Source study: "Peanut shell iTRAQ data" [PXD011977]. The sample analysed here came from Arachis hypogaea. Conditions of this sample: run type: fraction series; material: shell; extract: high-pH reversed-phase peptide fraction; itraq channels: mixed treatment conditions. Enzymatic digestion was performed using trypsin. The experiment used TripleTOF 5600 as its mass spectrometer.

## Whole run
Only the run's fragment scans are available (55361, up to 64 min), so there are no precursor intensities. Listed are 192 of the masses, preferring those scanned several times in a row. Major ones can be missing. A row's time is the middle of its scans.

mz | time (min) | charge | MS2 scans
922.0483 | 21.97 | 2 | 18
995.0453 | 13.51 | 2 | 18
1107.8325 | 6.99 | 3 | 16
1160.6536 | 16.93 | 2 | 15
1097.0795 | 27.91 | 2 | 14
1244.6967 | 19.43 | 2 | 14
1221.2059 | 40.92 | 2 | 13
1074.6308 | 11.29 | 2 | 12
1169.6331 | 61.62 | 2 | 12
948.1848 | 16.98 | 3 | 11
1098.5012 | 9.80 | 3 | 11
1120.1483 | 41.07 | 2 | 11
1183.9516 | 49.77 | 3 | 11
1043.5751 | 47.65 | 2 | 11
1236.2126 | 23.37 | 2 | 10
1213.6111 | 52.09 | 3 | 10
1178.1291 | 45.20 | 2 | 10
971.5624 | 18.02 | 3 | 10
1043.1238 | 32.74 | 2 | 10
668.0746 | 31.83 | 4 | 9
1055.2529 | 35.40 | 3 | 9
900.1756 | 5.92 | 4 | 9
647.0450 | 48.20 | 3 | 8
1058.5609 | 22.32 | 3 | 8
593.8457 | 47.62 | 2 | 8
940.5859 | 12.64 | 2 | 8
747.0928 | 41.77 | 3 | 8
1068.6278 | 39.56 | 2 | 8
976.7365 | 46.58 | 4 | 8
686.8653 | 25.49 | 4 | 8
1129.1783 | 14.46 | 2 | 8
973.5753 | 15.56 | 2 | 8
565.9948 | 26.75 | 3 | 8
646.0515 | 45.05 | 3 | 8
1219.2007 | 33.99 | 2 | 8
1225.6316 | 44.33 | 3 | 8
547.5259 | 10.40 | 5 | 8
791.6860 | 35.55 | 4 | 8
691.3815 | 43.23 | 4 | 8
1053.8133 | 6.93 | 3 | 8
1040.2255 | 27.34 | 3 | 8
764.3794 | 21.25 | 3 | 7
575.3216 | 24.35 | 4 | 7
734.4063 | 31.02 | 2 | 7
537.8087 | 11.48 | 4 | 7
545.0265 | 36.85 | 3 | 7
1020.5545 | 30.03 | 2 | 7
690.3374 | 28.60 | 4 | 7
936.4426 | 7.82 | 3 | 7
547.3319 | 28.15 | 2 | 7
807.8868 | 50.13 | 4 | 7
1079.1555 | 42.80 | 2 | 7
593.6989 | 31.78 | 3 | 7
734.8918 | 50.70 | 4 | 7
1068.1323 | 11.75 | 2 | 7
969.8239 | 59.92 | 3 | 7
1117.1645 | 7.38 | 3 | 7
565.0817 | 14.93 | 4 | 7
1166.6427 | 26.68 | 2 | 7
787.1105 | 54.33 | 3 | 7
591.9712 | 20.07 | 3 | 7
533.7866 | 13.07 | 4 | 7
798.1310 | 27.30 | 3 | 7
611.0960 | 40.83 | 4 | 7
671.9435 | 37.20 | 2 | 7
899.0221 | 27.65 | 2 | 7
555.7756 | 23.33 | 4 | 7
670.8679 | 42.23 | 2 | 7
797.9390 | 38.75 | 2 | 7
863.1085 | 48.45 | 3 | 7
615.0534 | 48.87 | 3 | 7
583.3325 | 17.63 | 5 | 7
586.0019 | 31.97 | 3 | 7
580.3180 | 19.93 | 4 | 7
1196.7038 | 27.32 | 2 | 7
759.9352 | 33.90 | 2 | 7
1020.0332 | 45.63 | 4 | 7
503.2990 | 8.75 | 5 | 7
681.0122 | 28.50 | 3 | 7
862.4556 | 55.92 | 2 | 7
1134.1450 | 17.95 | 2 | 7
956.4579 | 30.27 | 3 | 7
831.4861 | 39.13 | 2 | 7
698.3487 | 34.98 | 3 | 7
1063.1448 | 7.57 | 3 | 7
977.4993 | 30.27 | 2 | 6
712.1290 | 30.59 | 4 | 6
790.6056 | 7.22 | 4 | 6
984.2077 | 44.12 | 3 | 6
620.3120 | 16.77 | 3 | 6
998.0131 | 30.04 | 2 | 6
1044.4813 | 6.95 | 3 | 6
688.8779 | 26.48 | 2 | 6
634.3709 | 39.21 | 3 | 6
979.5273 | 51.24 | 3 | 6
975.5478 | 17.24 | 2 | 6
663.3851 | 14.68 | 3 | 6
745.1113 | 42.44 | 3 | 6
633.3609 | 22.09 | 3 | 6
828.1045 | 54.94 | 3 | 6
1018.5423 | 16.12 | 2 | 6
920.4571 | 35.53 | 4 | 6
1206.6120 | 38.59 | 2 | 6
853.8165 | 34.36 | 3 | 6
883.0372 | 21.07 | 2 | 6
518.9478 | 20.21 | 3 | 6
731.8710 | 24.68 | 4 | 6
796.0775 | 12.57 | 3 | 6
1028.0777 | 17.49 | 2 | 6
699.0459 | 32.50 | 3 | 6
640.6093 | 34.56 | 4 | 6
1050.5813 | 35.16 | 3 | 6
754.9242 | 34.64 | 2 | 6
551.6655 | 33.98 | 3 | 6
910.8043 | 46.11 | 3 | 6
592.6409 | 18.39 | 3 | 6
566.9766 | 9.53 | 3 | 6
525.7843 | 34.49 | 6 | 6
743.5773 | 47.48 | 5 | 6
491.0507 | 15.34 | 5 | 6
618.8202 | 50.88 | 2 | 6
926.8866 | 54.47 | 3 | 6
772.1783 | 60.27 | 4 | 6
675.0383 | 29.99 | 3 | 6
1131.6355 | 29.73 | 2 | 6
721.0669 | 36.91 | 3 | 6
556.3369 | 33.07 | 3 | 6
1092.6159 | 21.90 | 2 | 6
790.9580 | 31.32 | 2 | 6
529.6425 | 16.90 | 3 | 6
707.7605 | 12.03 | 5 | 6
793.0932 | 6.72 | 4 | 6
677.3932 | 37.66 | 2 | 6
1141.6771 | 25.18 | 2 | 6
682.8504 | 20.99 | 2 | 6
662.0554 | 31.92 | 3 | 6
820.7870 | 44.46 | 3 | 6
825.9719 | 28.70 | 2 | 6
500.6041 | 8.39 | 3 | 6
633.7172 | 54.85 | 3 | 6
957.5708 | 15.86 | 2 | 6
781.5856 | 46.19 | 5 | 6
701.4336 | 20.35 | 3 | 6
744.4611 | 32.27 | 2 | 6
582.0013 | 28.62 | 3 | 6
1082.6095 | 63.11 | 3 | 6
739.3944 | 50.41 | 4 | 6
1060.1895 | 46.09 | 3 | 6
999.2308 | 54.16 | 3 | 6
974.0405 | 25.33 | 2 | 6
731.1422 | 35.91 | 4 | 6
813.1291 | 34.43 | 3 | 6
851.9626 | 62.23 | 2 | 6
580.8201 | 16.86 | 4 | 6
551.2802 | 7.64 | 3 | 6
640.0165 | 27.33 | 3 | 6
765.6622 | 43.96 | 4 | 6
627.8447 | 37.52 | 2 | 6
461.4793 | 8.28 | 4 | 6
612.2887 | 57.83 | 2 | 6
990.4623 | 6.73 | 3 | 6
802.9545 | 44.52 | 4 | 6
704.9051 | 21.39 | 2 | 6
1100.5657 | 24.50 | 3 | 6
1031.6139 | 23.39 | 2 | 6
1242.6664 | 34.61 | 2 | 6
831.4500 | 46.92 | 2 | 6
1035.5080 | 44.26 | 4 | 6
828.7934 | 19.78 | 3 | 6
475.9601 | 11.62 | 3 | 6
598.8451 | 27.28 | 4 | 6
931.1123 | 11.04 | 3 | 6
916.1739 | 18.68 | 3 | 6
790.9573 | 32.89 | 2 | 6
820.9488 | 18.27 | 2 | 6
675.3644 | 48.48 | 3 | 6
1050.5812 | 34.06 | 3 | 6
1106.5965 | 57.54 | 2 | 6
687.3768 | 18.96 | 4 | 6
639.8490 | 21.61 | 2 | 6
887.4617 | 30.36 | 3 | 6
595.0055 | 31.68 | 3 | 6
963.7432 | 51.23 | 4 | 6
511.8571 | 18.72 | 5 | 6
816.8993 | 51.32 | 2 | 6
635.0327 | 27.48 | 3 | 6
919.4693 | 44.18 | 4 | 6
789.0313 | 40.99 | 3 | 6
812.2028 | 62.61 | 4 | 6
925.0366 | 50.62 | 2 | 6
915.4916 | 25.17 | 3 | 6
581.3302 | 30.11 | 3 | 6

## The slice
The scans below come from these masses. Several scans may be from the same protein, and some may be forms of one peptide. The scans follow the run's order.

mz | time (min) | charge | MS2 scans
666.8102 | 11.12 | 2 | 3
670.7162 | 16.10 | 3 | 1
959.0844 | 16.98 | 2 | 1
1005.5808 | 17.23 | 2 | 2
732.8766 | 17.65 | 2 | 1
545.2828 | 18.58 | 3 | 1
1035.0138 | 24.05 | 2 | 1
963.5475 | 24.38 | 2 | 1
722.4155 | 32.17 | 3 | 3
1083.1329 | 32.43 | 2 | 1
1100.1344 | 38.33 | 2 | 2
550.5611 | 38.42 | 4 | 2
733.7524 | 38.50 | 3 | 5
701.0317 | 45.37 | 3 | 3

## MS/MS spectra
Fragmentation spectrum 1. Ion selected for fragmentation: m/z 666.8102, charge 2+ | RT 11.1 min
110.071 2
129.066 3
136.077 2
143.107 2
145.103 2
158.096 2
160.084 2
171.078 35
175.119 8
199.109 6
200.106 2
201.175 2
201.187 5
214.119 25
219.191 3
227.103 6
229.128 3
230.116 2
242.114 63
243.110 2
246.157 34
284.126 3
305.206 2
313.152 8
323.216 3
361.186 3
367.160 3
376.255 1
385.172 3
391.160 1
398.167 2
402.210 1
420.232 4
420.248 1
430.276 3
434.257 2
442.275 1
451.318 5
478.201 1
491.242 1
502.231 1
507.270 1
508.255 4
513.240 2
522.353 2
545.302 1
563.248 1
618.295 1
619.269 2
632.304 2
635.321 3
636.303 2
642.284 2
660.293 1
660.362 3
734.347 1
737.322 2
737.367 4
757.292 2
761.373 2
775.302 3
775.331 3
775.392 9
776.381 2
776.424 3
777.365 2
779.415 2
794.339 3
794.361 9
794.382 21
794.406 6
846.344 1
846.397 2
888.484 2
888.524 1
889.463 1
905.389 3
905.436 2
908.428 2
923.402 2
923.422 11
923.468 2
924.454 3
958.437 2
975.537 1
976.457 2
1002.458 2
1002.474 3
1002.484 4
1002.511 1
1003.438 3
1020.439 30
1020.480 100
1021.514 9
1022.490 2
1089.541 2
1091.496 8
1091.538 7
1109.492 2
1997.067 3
Candidate sequences:
#1 (+42.01)-AGAAPEGTQFDAR, probability 99%
Source protein: RNA helicase (Ahy_A07g036260, A0A445CFQ1)
Assignments: 129.066 = int GA; 158.096 = y1-NH3; 171.078 = b2; 175.119 = y1; 199.109 = int PE-CO; 214.119 = a3; 227.103 = int PE; 229.128 = y2-NH3; 230.116 = int TQ; 242.114 = b3; 246.157 = y2; 284.126 = int PEG; 313.152 = b4; 361.186 = y3; 385.172 = int PEGT; 391.160 = int QFD; 502.231 = y9-NH3 2+; 508.255 = y4; 618.295 = y5-H2O; 636.303 = y5; 737.367 = y6; 776.381 = y7-H2O; 777.365 = y7-NH3; 794.382 = y7; 923.422 = y8; 1002.458 = y9-H2O; 1003.438 = y9-NH3; 1020.480 = y9; 1091.496 = y10
Further peaks fit a co-eluting peptide: (+304.21)-DSQGSENSLDTEALAR, 3+, precursor 666.33. Ions: 430.276 = y4; 507.270 = b2; 775.392 = y7; 888.484 = y8; 908.428 = b6

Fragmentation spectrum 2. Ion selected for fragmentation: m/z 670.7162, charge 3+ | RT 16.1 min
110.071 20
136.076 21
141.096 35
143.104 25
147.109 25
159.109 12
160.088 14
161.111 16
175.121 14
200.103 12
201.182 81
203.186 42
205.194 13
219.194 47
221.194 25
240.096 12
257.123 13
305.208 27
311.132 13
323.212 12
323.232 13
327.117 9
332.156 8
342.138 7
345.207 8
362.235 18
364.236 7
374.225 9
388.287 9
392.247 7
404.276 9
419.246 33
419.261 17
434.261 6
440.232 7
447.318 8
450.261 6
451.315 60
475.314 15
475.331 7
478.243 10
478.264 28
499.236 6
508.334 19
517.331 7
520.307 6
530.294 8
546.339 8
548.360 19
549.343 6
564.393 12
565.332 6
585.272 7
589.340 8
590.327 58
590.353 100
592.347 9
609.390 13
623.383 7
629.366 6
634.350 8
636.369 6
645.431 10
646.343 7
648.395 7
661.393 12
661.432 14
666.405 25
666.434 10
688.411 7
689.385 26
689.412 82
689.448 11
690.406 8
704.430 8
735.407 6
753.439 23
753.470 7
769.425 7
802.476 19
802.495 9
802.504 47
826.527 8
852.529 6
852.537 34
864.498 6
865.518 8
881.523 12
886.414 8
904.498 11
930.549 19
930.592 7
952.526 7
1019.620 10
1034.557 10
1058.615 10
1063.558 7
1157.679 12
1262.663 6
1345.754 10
Candidate sequences:
#1 (+304.21)-GLDVIQQAQSGTGK(+304.21), probability 99%
Source protein: RNA helicase (Ahy_A07g036260, A0A445CFQ1)
Assignments: 362.235 = b1; 447.318 = a2; 451.315 = y1; 475.314 = b2; 508.334 = y2; 590.353 = b3; 609.390 = y3; 648.395 = y4-H2O; 666.405 = y4; 689.412 = b4; 753.439 = y5; 802.495 = b5; 930.549 = b6; 952.526 = y7; 1058.615 = b7; 1063.558 = y8-NH3

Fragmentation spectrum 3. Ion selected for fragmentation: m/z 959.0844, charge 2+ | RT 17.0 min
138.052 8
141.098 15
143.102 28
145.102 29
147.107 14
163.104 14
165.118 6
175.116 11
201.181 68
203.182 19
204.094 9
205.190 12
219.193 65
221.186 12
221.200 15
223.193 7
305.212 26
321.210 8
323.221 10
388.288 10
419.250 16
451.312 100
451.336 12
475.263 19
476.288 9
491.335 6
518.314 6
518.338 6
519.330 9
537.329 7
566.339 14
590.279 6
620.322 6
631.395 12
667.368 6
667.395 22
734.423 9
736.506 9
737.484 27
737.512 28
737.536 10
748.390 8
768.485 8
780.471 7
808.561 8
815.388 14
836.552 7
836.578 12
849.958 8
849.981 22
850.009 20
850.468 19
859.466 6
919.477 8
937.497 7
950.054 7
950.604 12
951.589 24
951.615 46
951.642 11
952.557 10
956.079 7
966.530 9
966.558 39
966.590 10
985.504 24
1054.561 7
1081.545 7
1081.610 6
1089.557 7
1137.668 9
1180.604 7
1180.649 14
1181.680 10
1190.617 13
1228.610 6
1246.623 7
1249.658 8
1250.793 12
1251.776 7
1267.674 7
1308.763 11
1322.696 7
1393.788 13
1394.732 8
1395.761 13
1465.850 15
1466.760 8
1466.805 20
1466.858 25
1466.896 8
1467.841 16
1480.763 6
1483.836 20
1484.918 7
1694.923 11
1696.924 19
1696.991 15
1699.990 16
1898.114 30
Candidate sequences:
#1 (+304.21)-K(+304.21)VDWLTDK(+304.21), probability 99%
Source protein: RNA helicase (Ahy_A07g036260, A0A445CFQ1)
Assignments: 305.212 = intact tag; 451.312 = y1; 475.263 = y5-NH3 2+; 566.339 = y2; 667.395 = y3; 737.512 = b1; 780.471 = y4; 836.578 = b2; 951.615 = b3; 966.558 = y5; 1137.668 = b4; 1180.649 = y7; 1250.793 = b5; 1466.858 = b7

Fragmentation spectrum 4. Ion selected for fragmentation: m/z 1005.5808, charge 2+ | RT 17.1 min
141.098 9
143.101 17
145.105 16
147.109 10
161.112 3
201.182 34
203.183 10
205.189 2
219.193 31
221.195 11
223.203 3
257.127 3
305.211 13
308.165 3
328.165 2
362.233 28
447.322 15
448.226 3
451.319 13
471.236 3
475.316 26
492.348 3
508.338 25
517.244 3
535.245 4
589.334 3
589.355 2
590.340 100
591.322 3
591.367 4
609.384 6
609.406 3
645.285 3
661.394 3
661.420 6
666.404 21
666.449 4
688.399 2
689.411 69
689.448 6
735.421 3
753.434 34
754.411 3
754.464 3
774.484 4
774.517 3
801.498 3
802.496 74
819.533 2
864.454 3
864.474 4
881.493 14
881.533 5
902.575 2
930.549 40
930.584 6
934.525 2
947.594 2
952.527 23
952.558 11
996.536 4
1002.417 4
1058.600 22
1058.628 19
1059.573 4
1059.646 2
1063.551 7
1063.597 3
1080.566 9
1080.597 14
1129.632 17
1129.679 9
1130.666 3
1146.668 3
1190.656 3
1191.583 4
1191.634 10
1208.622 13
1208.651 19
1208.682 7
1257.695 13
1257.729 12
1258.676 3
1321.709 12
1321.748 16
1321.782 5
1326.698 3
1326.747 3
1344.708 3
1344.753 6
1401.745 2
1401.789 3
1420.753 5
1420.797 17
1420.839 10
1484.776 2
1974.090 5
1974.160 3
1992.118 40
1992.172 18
Same neutral mass as scan 2, in a different charge state. The peaks in common include that scan's b6, b7, y1, y2, y3, y4, y5 and y7.
Candidate sequences:
#1 (+304.21)-GLDVIQQAQSGTGK(+304.21), probability 99%
Source protein: RNA helicase (Ahy_A07g036260, A0A445CFQ1)
Assignments: 305.211 = intact tag; 362.233 = b1; 447.322 = a2; 451.319 = y1; 475.316 = b2; 508.338 = y2; 590.340 = b3; 591.367 = y3-H2O; 609.384 = y3; 666.404 = y4; 689.411 = b4; 735.421 = y5-H2O; 753.434 = y5; 802.496 = b5; 864.474 = y6-NH3; 881.493 = y6; 930.549 = b6; 934.525 = y7-H2O; 952.527 = y7; 1058.628 = b7; 1063.551 = y8-NH3; 1080.597 = y8; 1129.632 = b8; 1190.656 = y9-H2O; 1191.634 = y9-NH3; 1208.651 = y9; 1257.695 = b9; 1321.748 = y10; 1326.747 = b10-H2O; 1344.753 = b10; 1401.745 = b11; 1420.797 = y11; 1484.776 = b12-H2O

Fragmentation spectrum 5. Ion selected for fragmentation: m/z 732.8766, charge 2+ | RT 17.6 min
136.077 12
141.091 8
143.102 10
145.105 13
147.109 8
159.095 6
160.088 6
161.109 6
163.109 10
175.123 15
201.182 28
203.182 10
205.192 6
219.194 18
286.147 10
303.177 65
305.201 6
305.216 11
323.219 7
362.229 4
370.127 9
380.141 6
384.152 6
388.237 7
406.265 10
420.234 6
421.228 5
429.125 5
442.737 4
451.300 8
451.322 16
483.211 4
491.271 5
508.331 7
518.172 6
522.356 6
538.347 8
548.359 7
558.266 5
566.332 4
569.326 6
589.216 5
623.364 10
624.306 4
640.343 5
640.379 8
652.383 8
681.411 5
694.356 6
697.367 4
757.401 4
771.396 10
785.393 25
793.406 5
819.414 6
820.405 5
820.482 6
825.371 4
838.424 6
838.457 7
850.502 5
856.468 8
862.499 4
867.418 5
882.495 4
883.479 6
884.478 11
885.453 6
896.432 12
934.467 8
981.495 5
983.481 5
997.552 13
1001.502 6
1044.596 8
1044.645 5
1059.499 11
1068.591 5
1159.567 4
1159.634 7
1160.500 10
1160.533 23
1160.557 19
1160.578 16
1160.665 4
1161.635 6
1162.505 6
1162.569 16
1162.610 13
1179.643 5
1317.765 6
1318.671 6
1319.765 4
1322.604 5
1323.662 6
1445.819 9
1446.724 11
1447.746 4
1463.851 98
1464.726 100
Candidate sequences:
#1 (+304.21)-TYAMYLDQR, probability 99%
Source protein: L-ascorbate peroxidase (Ahy_A08g040890, A0A445C0Z0)
Assignments: 136.077 = immonium Y; 286.147 = y2-NH3; 303.177 = y2; 305.216 = intact tag; 406.265 = b1; 569.326 = b2; 694.356 = y5; 771.396 = b4; 896.432 = y7; 934.467 = b5; 1059.499 = y8; 1162.569 = b7

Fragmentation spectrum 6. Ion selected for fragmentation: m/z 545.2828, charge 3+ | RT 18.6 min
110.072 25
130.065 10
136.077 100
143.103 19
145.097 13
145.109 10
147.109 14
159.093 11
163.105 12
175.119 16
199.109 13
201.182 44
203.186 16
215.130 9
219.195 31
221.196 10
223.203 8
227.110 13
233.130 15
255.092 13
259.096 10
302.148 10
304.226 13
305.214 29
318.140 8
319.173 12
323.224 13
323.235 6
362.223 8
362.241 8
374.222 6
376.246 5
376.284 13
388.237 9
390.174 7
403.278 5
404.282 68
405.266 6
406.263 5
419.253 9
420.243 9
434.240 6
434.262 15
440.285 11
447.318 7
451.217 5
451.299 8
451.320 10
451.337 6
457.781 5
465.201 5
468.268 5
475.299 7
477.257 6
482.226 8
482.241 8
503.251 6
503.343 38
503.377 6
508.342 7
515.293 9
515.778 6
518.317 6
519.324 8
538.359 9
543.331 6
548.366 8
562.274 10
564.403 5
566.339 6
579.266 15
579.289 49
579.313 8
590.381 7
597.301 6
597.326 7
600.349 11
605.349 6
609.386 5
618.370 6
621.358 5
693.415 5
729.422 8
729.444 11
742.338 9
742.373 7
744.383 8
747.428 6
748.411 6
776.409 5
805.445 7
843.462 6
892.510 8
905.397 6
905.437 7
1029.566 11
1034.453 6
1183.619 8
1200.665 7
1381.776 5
Candidate sequences:
#1 (+304.21)-VVPEYYPYGSR, probability 99%
Source protein: Glucose-6-phosphate 1-dehydrogenase (Ahy_A04g017237, A0A445DAE4)
Assignments: 136.077 = immonium Y; 175.119 = y1; 302.148 = y3-NH3; 305.214 = intact tag; 319.173 = y3; 376.284 = a1; 404.282 = b1; 482.241 = y4; 503.343 = b2; 579.289 = y5; 729.444 = b4; 892.510 = b5; 1034.453 = y8

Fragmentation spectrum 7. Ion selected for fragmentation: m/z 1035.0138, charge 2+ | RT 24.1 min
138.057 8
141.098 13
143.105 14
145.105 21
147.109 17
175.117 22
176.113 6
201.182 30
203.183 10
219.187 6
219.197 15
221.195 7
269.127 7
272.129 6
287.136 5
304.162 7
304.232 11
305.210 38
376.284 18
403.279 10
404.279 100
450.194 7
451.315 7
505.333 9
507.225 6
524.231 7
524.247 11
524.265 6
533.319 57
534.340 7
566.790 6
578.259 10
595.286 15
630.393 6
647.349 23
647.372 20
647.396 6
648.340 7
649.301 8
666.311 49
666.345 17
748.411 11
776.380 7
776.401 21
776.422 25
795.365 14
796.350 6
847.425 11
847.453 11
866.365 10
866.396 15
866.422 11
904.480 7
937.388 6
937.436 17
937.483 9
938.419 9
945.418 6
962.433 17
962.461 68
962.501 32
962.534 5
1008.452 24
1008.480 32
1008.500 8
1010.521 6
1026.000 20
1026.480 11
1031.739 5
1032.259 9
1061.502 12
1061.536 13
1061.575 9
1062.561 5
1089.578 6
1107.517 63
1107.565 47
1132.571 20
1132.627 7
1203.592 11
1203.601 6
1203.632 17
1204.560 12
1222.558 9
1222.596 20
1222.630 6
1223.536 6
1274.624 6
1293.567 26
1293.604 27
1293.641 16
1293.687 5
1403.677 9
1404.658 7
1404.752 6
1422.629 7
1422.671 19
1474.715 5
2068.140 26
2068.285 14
Candidate sequences:
#1 (+304.21)-VENEADVAAAEAAGYER, probability 99%
Source protein: Aspartate/glutamate/uridylate kinase domain-containing protein (Ahy_A02g007068, A0A445EBI9)
Assignments: 175.117 = y1; 287.136 = y2-NH3; 304.162 = y2; 305.210 = intact tag; 376.284 = a1; 404.279 = b1; 450.194 = y3-NH3; 505.333 = a2; 507.225 = y4-NH3; 524.247 = y4; 533.319 = b2; 578.259 = y5-NH3; 595.286 = y5; 647.372 = b3; 649.301 = y6-NH3; 666.311 = y6; 748.411 = a4; 776.401 = b4; 795.365 = y7; 847.453 = b5; 866.396 = y8; 937.436 = y9; 962.461 = b6; 1008.480 = y10; 1026.000 = parent-H2O 2+; 1026.480 = parent-NH3 2+; 1061.536 = b7; 1107.565 = y11; 1132.571 = b8; 1203.601 = b9; 1204.560 = y12-H2O; 1222.558 = y12; 1274.624 = b10; 1293.604 = y13; 1403.677 = b11; 1404.658 = y14-H2O; 1422.629 = y14; 1474.715 = b12

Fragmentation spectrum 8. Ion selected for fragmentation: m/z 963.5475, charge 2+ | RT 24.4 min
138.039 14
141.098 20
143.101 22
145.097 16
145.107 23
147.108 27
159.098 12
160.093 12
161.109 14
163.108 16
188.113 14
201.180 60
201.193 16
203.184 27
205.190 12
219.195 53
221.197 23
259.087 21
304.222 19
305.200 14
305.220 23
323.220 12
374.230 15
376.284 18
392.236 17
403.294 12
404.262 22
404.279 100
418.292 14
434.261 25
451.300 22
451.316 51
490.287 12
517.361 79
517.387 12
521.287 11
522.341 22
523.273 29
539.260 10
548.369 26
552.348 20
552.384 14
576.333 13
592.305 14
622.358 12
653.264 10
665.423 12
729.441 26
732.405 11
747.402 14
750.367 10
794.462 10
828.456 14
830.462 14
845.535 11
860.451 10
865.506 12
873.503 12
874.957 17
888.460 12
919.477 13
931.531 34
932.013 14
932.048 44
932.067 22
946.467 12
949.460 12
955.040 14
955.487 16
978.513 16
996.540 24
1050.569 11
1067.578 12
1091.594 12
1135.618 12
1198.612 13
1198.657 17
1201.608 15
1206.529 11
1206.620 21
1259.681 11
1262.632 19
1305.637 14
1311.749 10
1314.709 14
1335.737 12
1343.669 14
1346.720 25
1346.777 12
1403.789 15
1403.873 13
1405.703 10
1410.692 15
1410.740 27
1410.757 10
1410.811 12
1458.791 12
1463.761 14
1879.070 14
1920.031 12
Candidate sequences: no reliable match

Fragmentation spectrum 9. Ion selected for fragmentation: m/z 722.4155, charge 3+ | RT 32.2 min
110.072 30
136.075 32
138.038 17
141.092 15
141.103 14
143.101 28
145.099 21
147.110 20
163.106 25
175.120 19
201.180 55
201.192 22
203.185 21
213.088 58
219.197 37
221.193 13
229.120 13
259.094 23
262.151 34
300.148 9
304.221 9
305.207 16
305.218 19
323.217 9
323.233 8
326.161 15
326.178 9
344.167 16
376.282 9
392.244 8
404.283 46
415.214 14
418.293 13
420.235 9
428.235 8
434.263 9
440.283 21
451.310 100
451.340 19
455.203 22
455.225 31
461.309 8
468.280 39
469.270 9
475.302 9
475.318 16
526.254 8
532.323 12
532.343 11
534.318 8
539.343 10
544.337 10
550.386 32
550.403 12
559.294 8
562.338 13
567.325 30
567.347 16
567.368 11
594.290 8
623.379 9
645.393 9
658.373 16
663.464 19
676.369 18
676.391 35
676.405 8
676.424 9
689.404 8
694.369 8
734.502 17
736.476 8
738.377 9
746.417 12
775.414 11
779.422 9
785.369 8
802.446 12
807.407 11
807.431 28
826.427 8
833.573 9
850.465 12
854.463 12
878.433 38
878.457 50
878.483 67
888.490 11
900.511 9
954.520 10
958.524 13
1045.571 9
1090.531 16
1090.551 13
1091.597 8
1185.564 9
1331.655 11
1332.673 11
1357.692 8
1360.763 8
Candidate sequences:
#1 (+304.21)-VASNMAPDLEVAIVK(+304.21), probability 99%
Source protein: L-ascorbate peroxidase (Ahy_A08g040890, A0A445C0Z0)
Assignments: 376.282 = a1; 404.283 = b1; 451.310 = y1; 475.318 = b2; 544.337 = b3-H2O; 550.386 = y2; 658.373 = b4-H2O; 663.464 = y3; 676.391 = b4; 734.502 = y4; 802.446 = y12 2+; 807.431 = b5; 833.573 = y5; 878.483 = b6; 1090.551 = b8; 1332.673 = b10

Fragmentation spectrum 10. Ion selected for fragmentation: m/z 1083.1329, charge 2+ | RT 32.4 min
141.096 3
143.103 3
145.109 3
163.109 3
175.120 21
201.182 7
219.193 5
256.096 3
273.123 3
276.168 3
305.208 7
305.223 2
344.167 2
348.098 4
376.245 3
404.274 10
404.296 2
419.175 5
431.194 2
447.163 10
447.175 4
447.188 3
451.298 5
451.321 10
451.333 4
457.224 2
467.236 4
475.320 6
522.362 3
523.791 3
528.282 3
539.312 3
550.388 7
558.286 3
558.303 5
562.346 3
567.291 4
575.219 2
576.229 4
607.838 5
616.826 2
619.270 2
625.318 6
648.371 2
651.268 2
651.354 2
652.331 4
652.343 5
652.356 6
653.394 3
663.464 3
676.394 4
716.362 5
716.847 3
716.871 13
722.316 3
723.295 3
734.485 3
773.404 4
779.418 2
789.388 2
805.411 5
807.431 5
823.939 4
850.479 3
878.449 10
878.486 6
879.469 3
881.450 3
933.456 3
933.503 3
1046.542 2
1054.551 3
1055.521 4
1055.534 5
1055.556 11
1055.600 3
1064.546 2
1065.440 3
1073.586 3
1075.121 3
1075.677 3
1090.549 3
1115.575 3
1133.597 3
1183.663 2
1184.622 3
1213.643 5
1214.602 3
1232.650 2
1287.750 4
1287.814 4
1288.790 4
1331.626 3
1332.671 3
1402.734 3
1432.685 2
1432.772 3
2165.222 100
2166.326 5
Same neutral mass as scan 9, in a different charge state and at about the same time. Shared peaks include that scan's b4, b5, b6, b8, b10, y1, y2 and y3.
Candidate sequences:
#1 (+304.21)-VASNMAPDLEVAIVK(+304.21), probability 90%
Source protein: L-ascorbate peroxidase (Ahy_A08g040890, A0A445C0Z0)
Assignments: 404.274 = b1; 451.321 = y1; 475.320 = b2; 550.388 = y2; 562.346 = b3; 663.464 = y3; 676.394 = b4; 807.431 = b5; 850.479 = a6; 878.486 = b6; 1090.549 = b8; 1332.671 = b10
Further peaks fit a co-eluting peptide: (+304.21)-AYHEQLSVAEITNSAFEPSSMMAK(+304.21), 3+, precursor 1083.88. Ions: 539.312 = b2; 653.394 = y3; 805.411 = b4; 1055.556 = y7; 1232.650 = b8

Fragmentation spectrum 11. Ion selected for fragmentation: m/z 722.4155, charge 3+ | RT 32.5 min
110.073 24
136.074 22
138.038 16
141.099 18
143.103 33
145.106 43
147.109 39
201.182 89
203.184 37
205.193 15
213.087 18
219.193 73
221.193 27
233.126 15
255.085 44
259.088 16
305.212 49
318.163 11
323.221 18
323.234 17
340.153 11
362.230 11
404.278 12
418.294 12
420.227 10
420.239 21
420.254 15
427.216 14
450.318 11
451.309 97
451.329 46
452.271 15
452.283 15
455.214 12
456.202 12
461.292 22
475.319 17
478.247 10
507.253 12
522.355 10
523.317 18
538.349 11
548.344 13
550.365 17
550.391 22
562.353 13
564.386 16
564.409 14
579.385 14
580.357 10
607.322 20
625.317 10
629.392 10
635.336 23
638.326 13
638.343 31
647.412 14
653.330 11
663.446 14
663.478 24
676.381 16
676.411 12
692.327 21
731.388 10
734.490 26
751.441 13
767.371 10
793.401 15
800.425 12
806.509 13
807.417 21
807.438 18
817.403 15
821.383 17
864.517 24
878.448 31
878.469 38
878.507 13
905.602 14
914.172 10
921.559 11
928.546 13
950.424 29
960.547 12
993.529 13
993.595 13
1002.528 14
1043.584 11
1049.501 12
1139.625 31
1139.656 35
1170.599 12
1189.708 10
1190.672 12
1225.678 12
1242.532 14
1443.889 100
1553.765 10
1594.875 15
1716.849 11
The same precursor as scan 9 and at about the same time. The peaks in common include scan 9's b1, b2, b4, b5, b6, y1, y2 and y3.
Candidate sequences:
#1 (+304.21)-VASNMAPDLEVAIVK(+304.21), probability 90%
Source protein: L-ascorbate peroxidase (Ahy_A08g040890, A0A445C0Z0)
Assignments: 305.212 = intact tag; 404.278 = b1; 451.309 = y1; 475.319 = b2; 538.349 = y7 2+; 550.391 = y2; 562.353 = b3; 663.478 = y3; 676.381 = b4; 807.438 = b5; 878.469 = b6

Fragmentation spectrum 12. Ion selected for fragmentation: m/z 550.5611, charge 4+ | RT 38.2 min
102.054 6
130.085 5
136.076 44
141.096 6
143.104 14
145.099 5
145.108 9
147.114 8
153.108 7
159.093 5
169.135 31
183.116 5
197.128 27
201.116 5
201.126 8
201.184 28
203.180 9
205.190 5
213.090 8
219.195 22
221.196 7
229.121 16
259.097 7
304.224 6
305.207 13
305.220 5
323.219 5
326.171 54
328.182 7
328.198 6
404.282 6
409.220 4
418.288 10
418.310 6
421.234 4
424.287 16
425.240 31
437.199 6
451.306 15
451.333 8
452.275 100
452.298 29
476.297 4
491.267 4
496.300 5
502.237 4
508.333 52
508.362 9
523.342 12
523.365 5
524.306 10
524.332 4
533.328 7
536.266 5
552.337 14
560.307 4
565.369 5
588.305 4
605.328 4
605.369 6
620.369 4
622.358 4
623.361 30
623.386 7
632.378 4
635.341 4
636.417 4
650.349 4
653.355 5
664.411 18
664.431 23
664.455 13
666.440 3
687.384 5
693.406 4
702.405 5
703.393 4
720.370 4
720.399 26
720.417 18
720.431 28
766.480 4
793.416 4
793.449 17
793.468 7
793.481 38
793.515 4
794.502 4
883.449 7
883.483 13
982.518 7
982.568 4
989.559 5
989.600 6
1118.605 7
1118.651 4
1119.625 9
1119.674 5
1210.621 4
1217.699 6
Candidate sequences:
#1 (+304.21)-FVIEPVEVVYPDGK(+304.21), probability 99%
Source protein: phenylalanine--tRNA ligase (Ahy_A01g000278, A0A445EJS6)
Assignments: 102.054 = immonium E; 136.076 = immonium Y; 326.171 = int EPV; 424.287 = a1; 425.240 = int PVEV; 452.275 = b1; 508.333 = y2; 523.365 = a2; 524.306 = int PVEVV; 623.361 = y3; 664.431 = b3; 702.405 = y4-H2O; 703.393 = y4-NH3; 720.417 = y4; 793.481 = b4; 883.483 = y5; 982.568 = y6; 989.600 = b6; 1118.651 = b7; 1217.699 = b8

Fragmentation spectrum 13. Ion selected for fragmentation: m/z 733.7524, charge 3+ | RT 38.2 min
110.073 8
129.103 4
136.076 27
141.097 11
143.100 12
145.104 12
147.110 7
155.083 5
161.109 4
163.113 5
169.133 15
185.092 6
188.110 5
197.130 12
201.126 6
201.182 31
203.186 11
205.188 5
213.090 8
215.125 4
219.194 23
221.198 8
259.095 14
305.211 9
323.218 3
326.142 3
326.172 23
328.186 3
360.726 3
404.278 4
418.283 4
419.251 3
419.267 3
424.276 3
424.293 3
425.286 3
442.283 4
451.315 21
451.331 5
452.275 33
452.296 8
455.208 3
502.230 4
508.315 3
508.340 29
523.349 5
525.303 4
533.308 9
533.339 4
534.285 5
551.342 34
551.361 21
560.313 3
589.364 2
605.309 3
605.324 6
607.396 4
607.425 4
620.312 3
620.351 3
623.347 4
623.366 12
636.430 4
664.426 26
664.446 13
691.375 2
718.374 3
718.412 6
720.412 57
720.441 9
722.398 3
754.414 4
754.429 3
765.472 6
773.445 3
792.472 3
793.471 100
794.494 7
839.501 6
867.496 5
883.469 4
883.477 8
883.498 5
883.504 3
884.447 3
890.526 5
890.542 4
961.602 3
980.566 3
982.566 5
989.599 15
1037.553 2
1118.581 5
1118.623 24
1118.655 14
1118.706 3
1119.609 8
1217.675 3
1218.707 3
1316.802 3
The same neutral mass as scan 12, in a different charge state and at about the same time. Recurring here: that scan's b4, b6, b7, y2, y3, y4, y5 and y6.
Candidate sequences:
#1 (+304.21)-FVIEPVEVVYPDGK(+304.21), probability 99%
Source protein: phenylalanine--tRNA ligase (Ahy_A01g000278, A0A445EJS6)
Assignments: 136.076 = immonium Y; 305.211 = intact tag; 326.172 = int EPV; 328.186 = int VEV; 424.293 = a1; 451.315 = y1; 452.275 = b1; 455.208 = int EPVE; 508.340 = y2; 523.349 = a2; 533.339 = b2-H2O; 551.342 = b2; 623.366 = y3; 636.430 = a3; 664.426 = b3; 720.412 = y4; 765.472 = a4; 793.471 = b4; 883.477 = y5; 890.526 = b5; 961.602 = a6; 982.566 = y6; 989.599 = b6; 1118.655 = b7; 1316.802 = b9

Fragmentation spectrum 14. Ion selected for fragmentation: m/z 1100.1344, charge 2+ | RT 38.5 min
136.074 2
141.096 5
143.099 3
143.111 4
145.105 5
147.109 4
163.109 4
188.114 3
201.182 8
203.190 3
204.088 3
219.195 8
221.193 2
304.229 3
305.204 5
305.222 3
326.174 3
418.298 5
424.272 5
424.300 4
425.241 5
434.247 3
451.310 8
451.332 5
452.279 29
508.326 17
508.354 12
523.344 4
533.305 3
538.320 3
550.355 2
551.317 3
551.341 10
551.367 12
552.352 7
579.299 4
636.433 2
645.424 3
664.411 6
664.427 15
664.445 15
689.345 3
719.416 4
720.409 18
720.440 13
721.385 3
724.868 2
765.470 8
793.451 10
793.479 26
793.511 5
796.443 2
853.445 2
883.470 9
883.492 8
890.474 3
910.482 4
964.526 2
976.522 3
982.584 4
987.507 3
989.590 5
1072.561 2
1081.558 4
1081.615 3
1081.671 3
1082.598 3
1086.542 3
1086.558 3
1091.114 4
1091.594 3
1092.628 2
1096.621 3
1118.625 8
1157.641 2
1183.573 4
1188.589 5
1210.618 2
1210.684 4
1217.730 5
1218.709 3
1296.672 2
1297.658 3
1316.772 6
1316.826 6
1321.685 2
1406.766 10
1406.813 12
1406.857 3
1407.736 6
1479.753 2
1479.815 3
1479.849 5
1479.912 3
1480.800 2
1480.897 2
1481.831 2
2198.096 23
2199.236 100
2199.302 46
The same neutral mass as scan 13, at another charge and at about the same time. Recurring here: that scan's b1, b2, b3, b4, b6, y1, y4 and y5.
Candidate sequences:
#1 (+304.21)-FVIEPVEVVYPDGK(+304.21), probability 99%
Source protein: phenylalanine--tRNA ligase (Ahy_A01g000278, A0A445EJS6)
Assignments: 136.074 = immonium Y; 425.241 = int PVEV; 451.310 = y1; 452.279 = b1; 523.344 = a2; 551.341 = b2; 636.433 = a3; 664.427 = b3; 720.409 = y4; 793.479 = b4; 883.492 = y5; 964.526 = y6-H2O; 989.590 = b6; 1081.615 = y7; 1091.114 = parent-H2O 2+; 1118.625 = b7; 1210.684 = y8; 1217.730 = b8; 1316.772 = b9; 1406.766 = y10; 1479.849 = b10; 2199.236 = parent

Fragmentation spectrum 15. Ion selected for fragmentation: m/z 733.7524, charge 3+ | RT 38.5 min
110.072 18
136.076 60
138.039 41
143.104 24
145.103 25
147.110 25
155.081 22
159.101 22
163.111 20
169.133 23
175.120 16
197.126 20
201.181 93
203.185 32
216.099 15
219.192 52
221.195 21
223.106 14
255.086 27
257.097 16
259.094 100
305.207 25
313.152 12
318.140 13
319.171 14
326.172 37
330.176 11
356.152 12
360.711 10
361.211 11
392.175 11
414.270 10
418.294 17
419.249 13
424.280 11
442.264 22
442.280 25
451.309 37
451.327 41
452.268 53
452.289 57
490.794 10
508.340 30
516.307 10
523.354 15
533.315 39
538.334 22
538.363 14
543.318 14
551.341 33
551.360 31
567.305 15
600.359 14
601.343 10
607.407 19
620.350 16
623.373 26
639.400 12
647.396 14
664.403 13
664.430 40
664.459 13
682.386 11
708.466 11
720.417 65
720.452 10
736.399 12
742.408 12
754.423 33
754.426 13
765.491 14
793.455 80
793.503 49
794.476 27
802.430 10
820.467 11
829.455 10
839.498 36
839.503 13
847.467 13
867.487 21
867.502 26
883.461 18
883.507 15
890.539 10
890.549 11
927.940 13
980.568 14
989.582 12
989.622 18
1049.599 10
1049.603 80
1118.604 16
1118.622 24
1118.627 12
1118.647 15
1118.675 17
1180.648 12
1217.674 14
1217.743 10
The same precursor as scan 13 and at about the same time. Shared peaks include that scan's b3, b5, b6, b7, y1, y2, y3 and y4.
Candidate sequences:
#1 (+304.21)-FVIEPVEVVYPDGK(+304.21), probability 99%
Source protein: phenylalanine--tRNA ligase (Ahy_A01g000278, A0A445EJS6)
Assignments: 136.076 = immonium Y; 360.711 = y4 2+; 424.280 = a1; 451.327 = y1; 452.289 = b1; 508.340 = y2; 523.354 = a2; 551.341 = b2; 623.373 = y3; 664.430 = b3; 720.417 = y4; 890.539 = b5; 989.582 = b6; 1118.647 = b7

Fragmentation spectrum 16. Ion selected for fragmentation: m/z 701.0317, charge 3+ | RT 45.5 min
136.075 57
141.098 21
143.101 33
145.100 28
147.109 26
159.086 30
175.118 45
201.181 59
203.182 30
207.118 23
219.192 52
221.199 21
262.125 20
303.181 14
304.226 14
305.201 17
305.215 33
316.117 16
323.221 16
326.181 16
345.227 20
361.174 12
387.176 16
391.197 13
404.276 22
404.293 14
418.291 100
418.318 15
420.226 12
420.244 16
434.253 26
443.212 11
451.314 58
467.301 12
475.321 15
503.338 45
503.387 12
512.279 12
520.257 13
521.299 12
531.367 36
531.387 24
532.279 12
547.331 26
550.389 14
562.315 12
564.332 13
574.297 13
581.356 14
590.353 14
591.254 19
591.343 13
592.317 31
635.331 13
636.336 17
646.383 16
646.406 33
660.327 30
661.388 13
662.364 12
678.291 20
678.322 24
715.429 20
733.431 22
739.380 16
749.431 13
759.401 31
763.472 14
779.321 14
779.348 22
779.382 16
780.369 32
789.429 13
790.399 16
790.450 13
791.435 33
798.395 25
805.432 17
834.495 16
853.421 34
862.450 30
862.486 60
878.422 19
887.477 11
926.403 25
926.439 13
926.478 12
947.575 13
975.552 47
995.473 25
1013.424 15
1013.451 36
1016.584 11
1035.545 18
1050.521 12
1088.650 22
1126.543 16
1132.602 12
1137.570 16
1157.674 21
Candidate sequences:
#1 (+304.21)-LLN(+0.98)SELLSFTSAEESR, probability 99%
Source protein: Glucose-6-phosphate 1-dehydrogenase (Ahy_A04g017237, A0A445DAE4)
Assignments: 175.118 = y1; 305.215 = intact tag; 391.197 = y3; 418.291 = b1; 503.387 = a2; 531.387 = b2; 646.406 = b3; 715.429 = b4-H2O; 733.431 = b4; 779.348 = y7; 862.486 = b5; 926.439 = y8; 947.575 = a6; 975.552 = b6; 1013.451 = y9; 1088.650 = b7; 1126.543 = y10; 1157.674 = b8-H2O

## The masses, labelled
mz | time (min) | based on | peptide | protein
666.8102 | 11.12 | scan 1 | (+42.01)-AGAAPEGTQFDAR | RNA helicase (A0A445CFQ1)
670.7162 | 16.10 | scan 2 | (+304.21)-GLDVIQQAQSGTGK(+304.21) | RNA helicase (A0A445CFQ1)
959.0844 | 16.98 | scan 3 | (+304.21)-K(+304.21)VDWLTDK(+304.21) | RNA helicase (A0A445CFQ1)
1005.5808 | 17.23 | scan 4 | (+304.21)-GLDVIQQAQSGTGK(+304.21) | RNA helicase (A0A445CFQ1)
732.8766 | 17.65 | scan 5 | (+304.21)-TYAMYLDQR | L-ascorbate peroxidase (A0A445C0Z0)
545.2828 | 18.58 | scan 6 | (+304.21)-VVPEYYPYGSR | Glucose-6-phosphate 1-dehydrogenase (A0A445DAE4)
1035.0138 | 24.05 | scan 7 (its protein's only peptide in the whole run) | (+304.21)-VENEADVAAAEAAGYER | Aspartate/glutamate/uridylate kinase domain-containing protein (A0A445EBI9) (rests on one peptide)
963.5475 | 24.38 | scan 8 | unassigned | -
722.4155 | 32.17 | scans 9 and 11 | (+304.21)-VASNMAPDLEVAIVK(+304.21) | L-ascorbate peroxidase (A0A445C0Z0)
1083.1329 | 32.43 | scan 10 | (+304.21)-VASNMAPDLEVAIVK(+304.21) | L-ascorbate peroxidase (A0A445C0Z0)
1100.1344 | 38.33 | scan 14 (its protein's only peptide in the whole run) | (+304.21)-FVIEPVEVVYPDGK(+304.21) | phenylalanine--tRNA ligase (A0A445EJS6) (rests on one peptide)
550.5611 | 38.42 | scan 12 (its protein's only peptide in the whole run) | (+304.21)-FVIEPVEVVYPDGK(+304.21) | phenylalanine--tRNA ligase (A0A445EJS6) (rests on one peptide)
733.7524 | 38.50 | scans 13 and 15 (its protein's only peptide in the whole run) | (+304.21)-FVIEPVEVVYPDGK(+304.21) | phenylalanine--tRNA ligase (A0A445EJS6) (rests on one peptide)
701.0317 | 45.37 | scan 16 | (+304.21)-LLN(+0.98)SELLSFTSAEESR | Glucose-6-phosphate 1-dehydrogenase (A0A445DAE4)

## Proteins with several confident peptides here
- Scans 1, 2, 3 and 4: 3 peptides of RNA helicase (Ahy_A07g036260, A0A445CFQ1). These scans cover residues 426-438, 501-514 and 715-722 of its 837 residues.
- Scans 5, 9, 10 and 11: 2 peptides of L-ascorbate peroxidase (Ahy_A08g040890, A0A445C0Z0). These scans cover residues 24-38 and 141-149 of its 1738 residues.
- Scans 6 and 16: 2 peptides of Glucose-6-phosphate 1-dehydrogenase (Ahy_A04g017237, A0A445DAE4). These scans cover residues 87-102 and 568-578 of its 603 residues.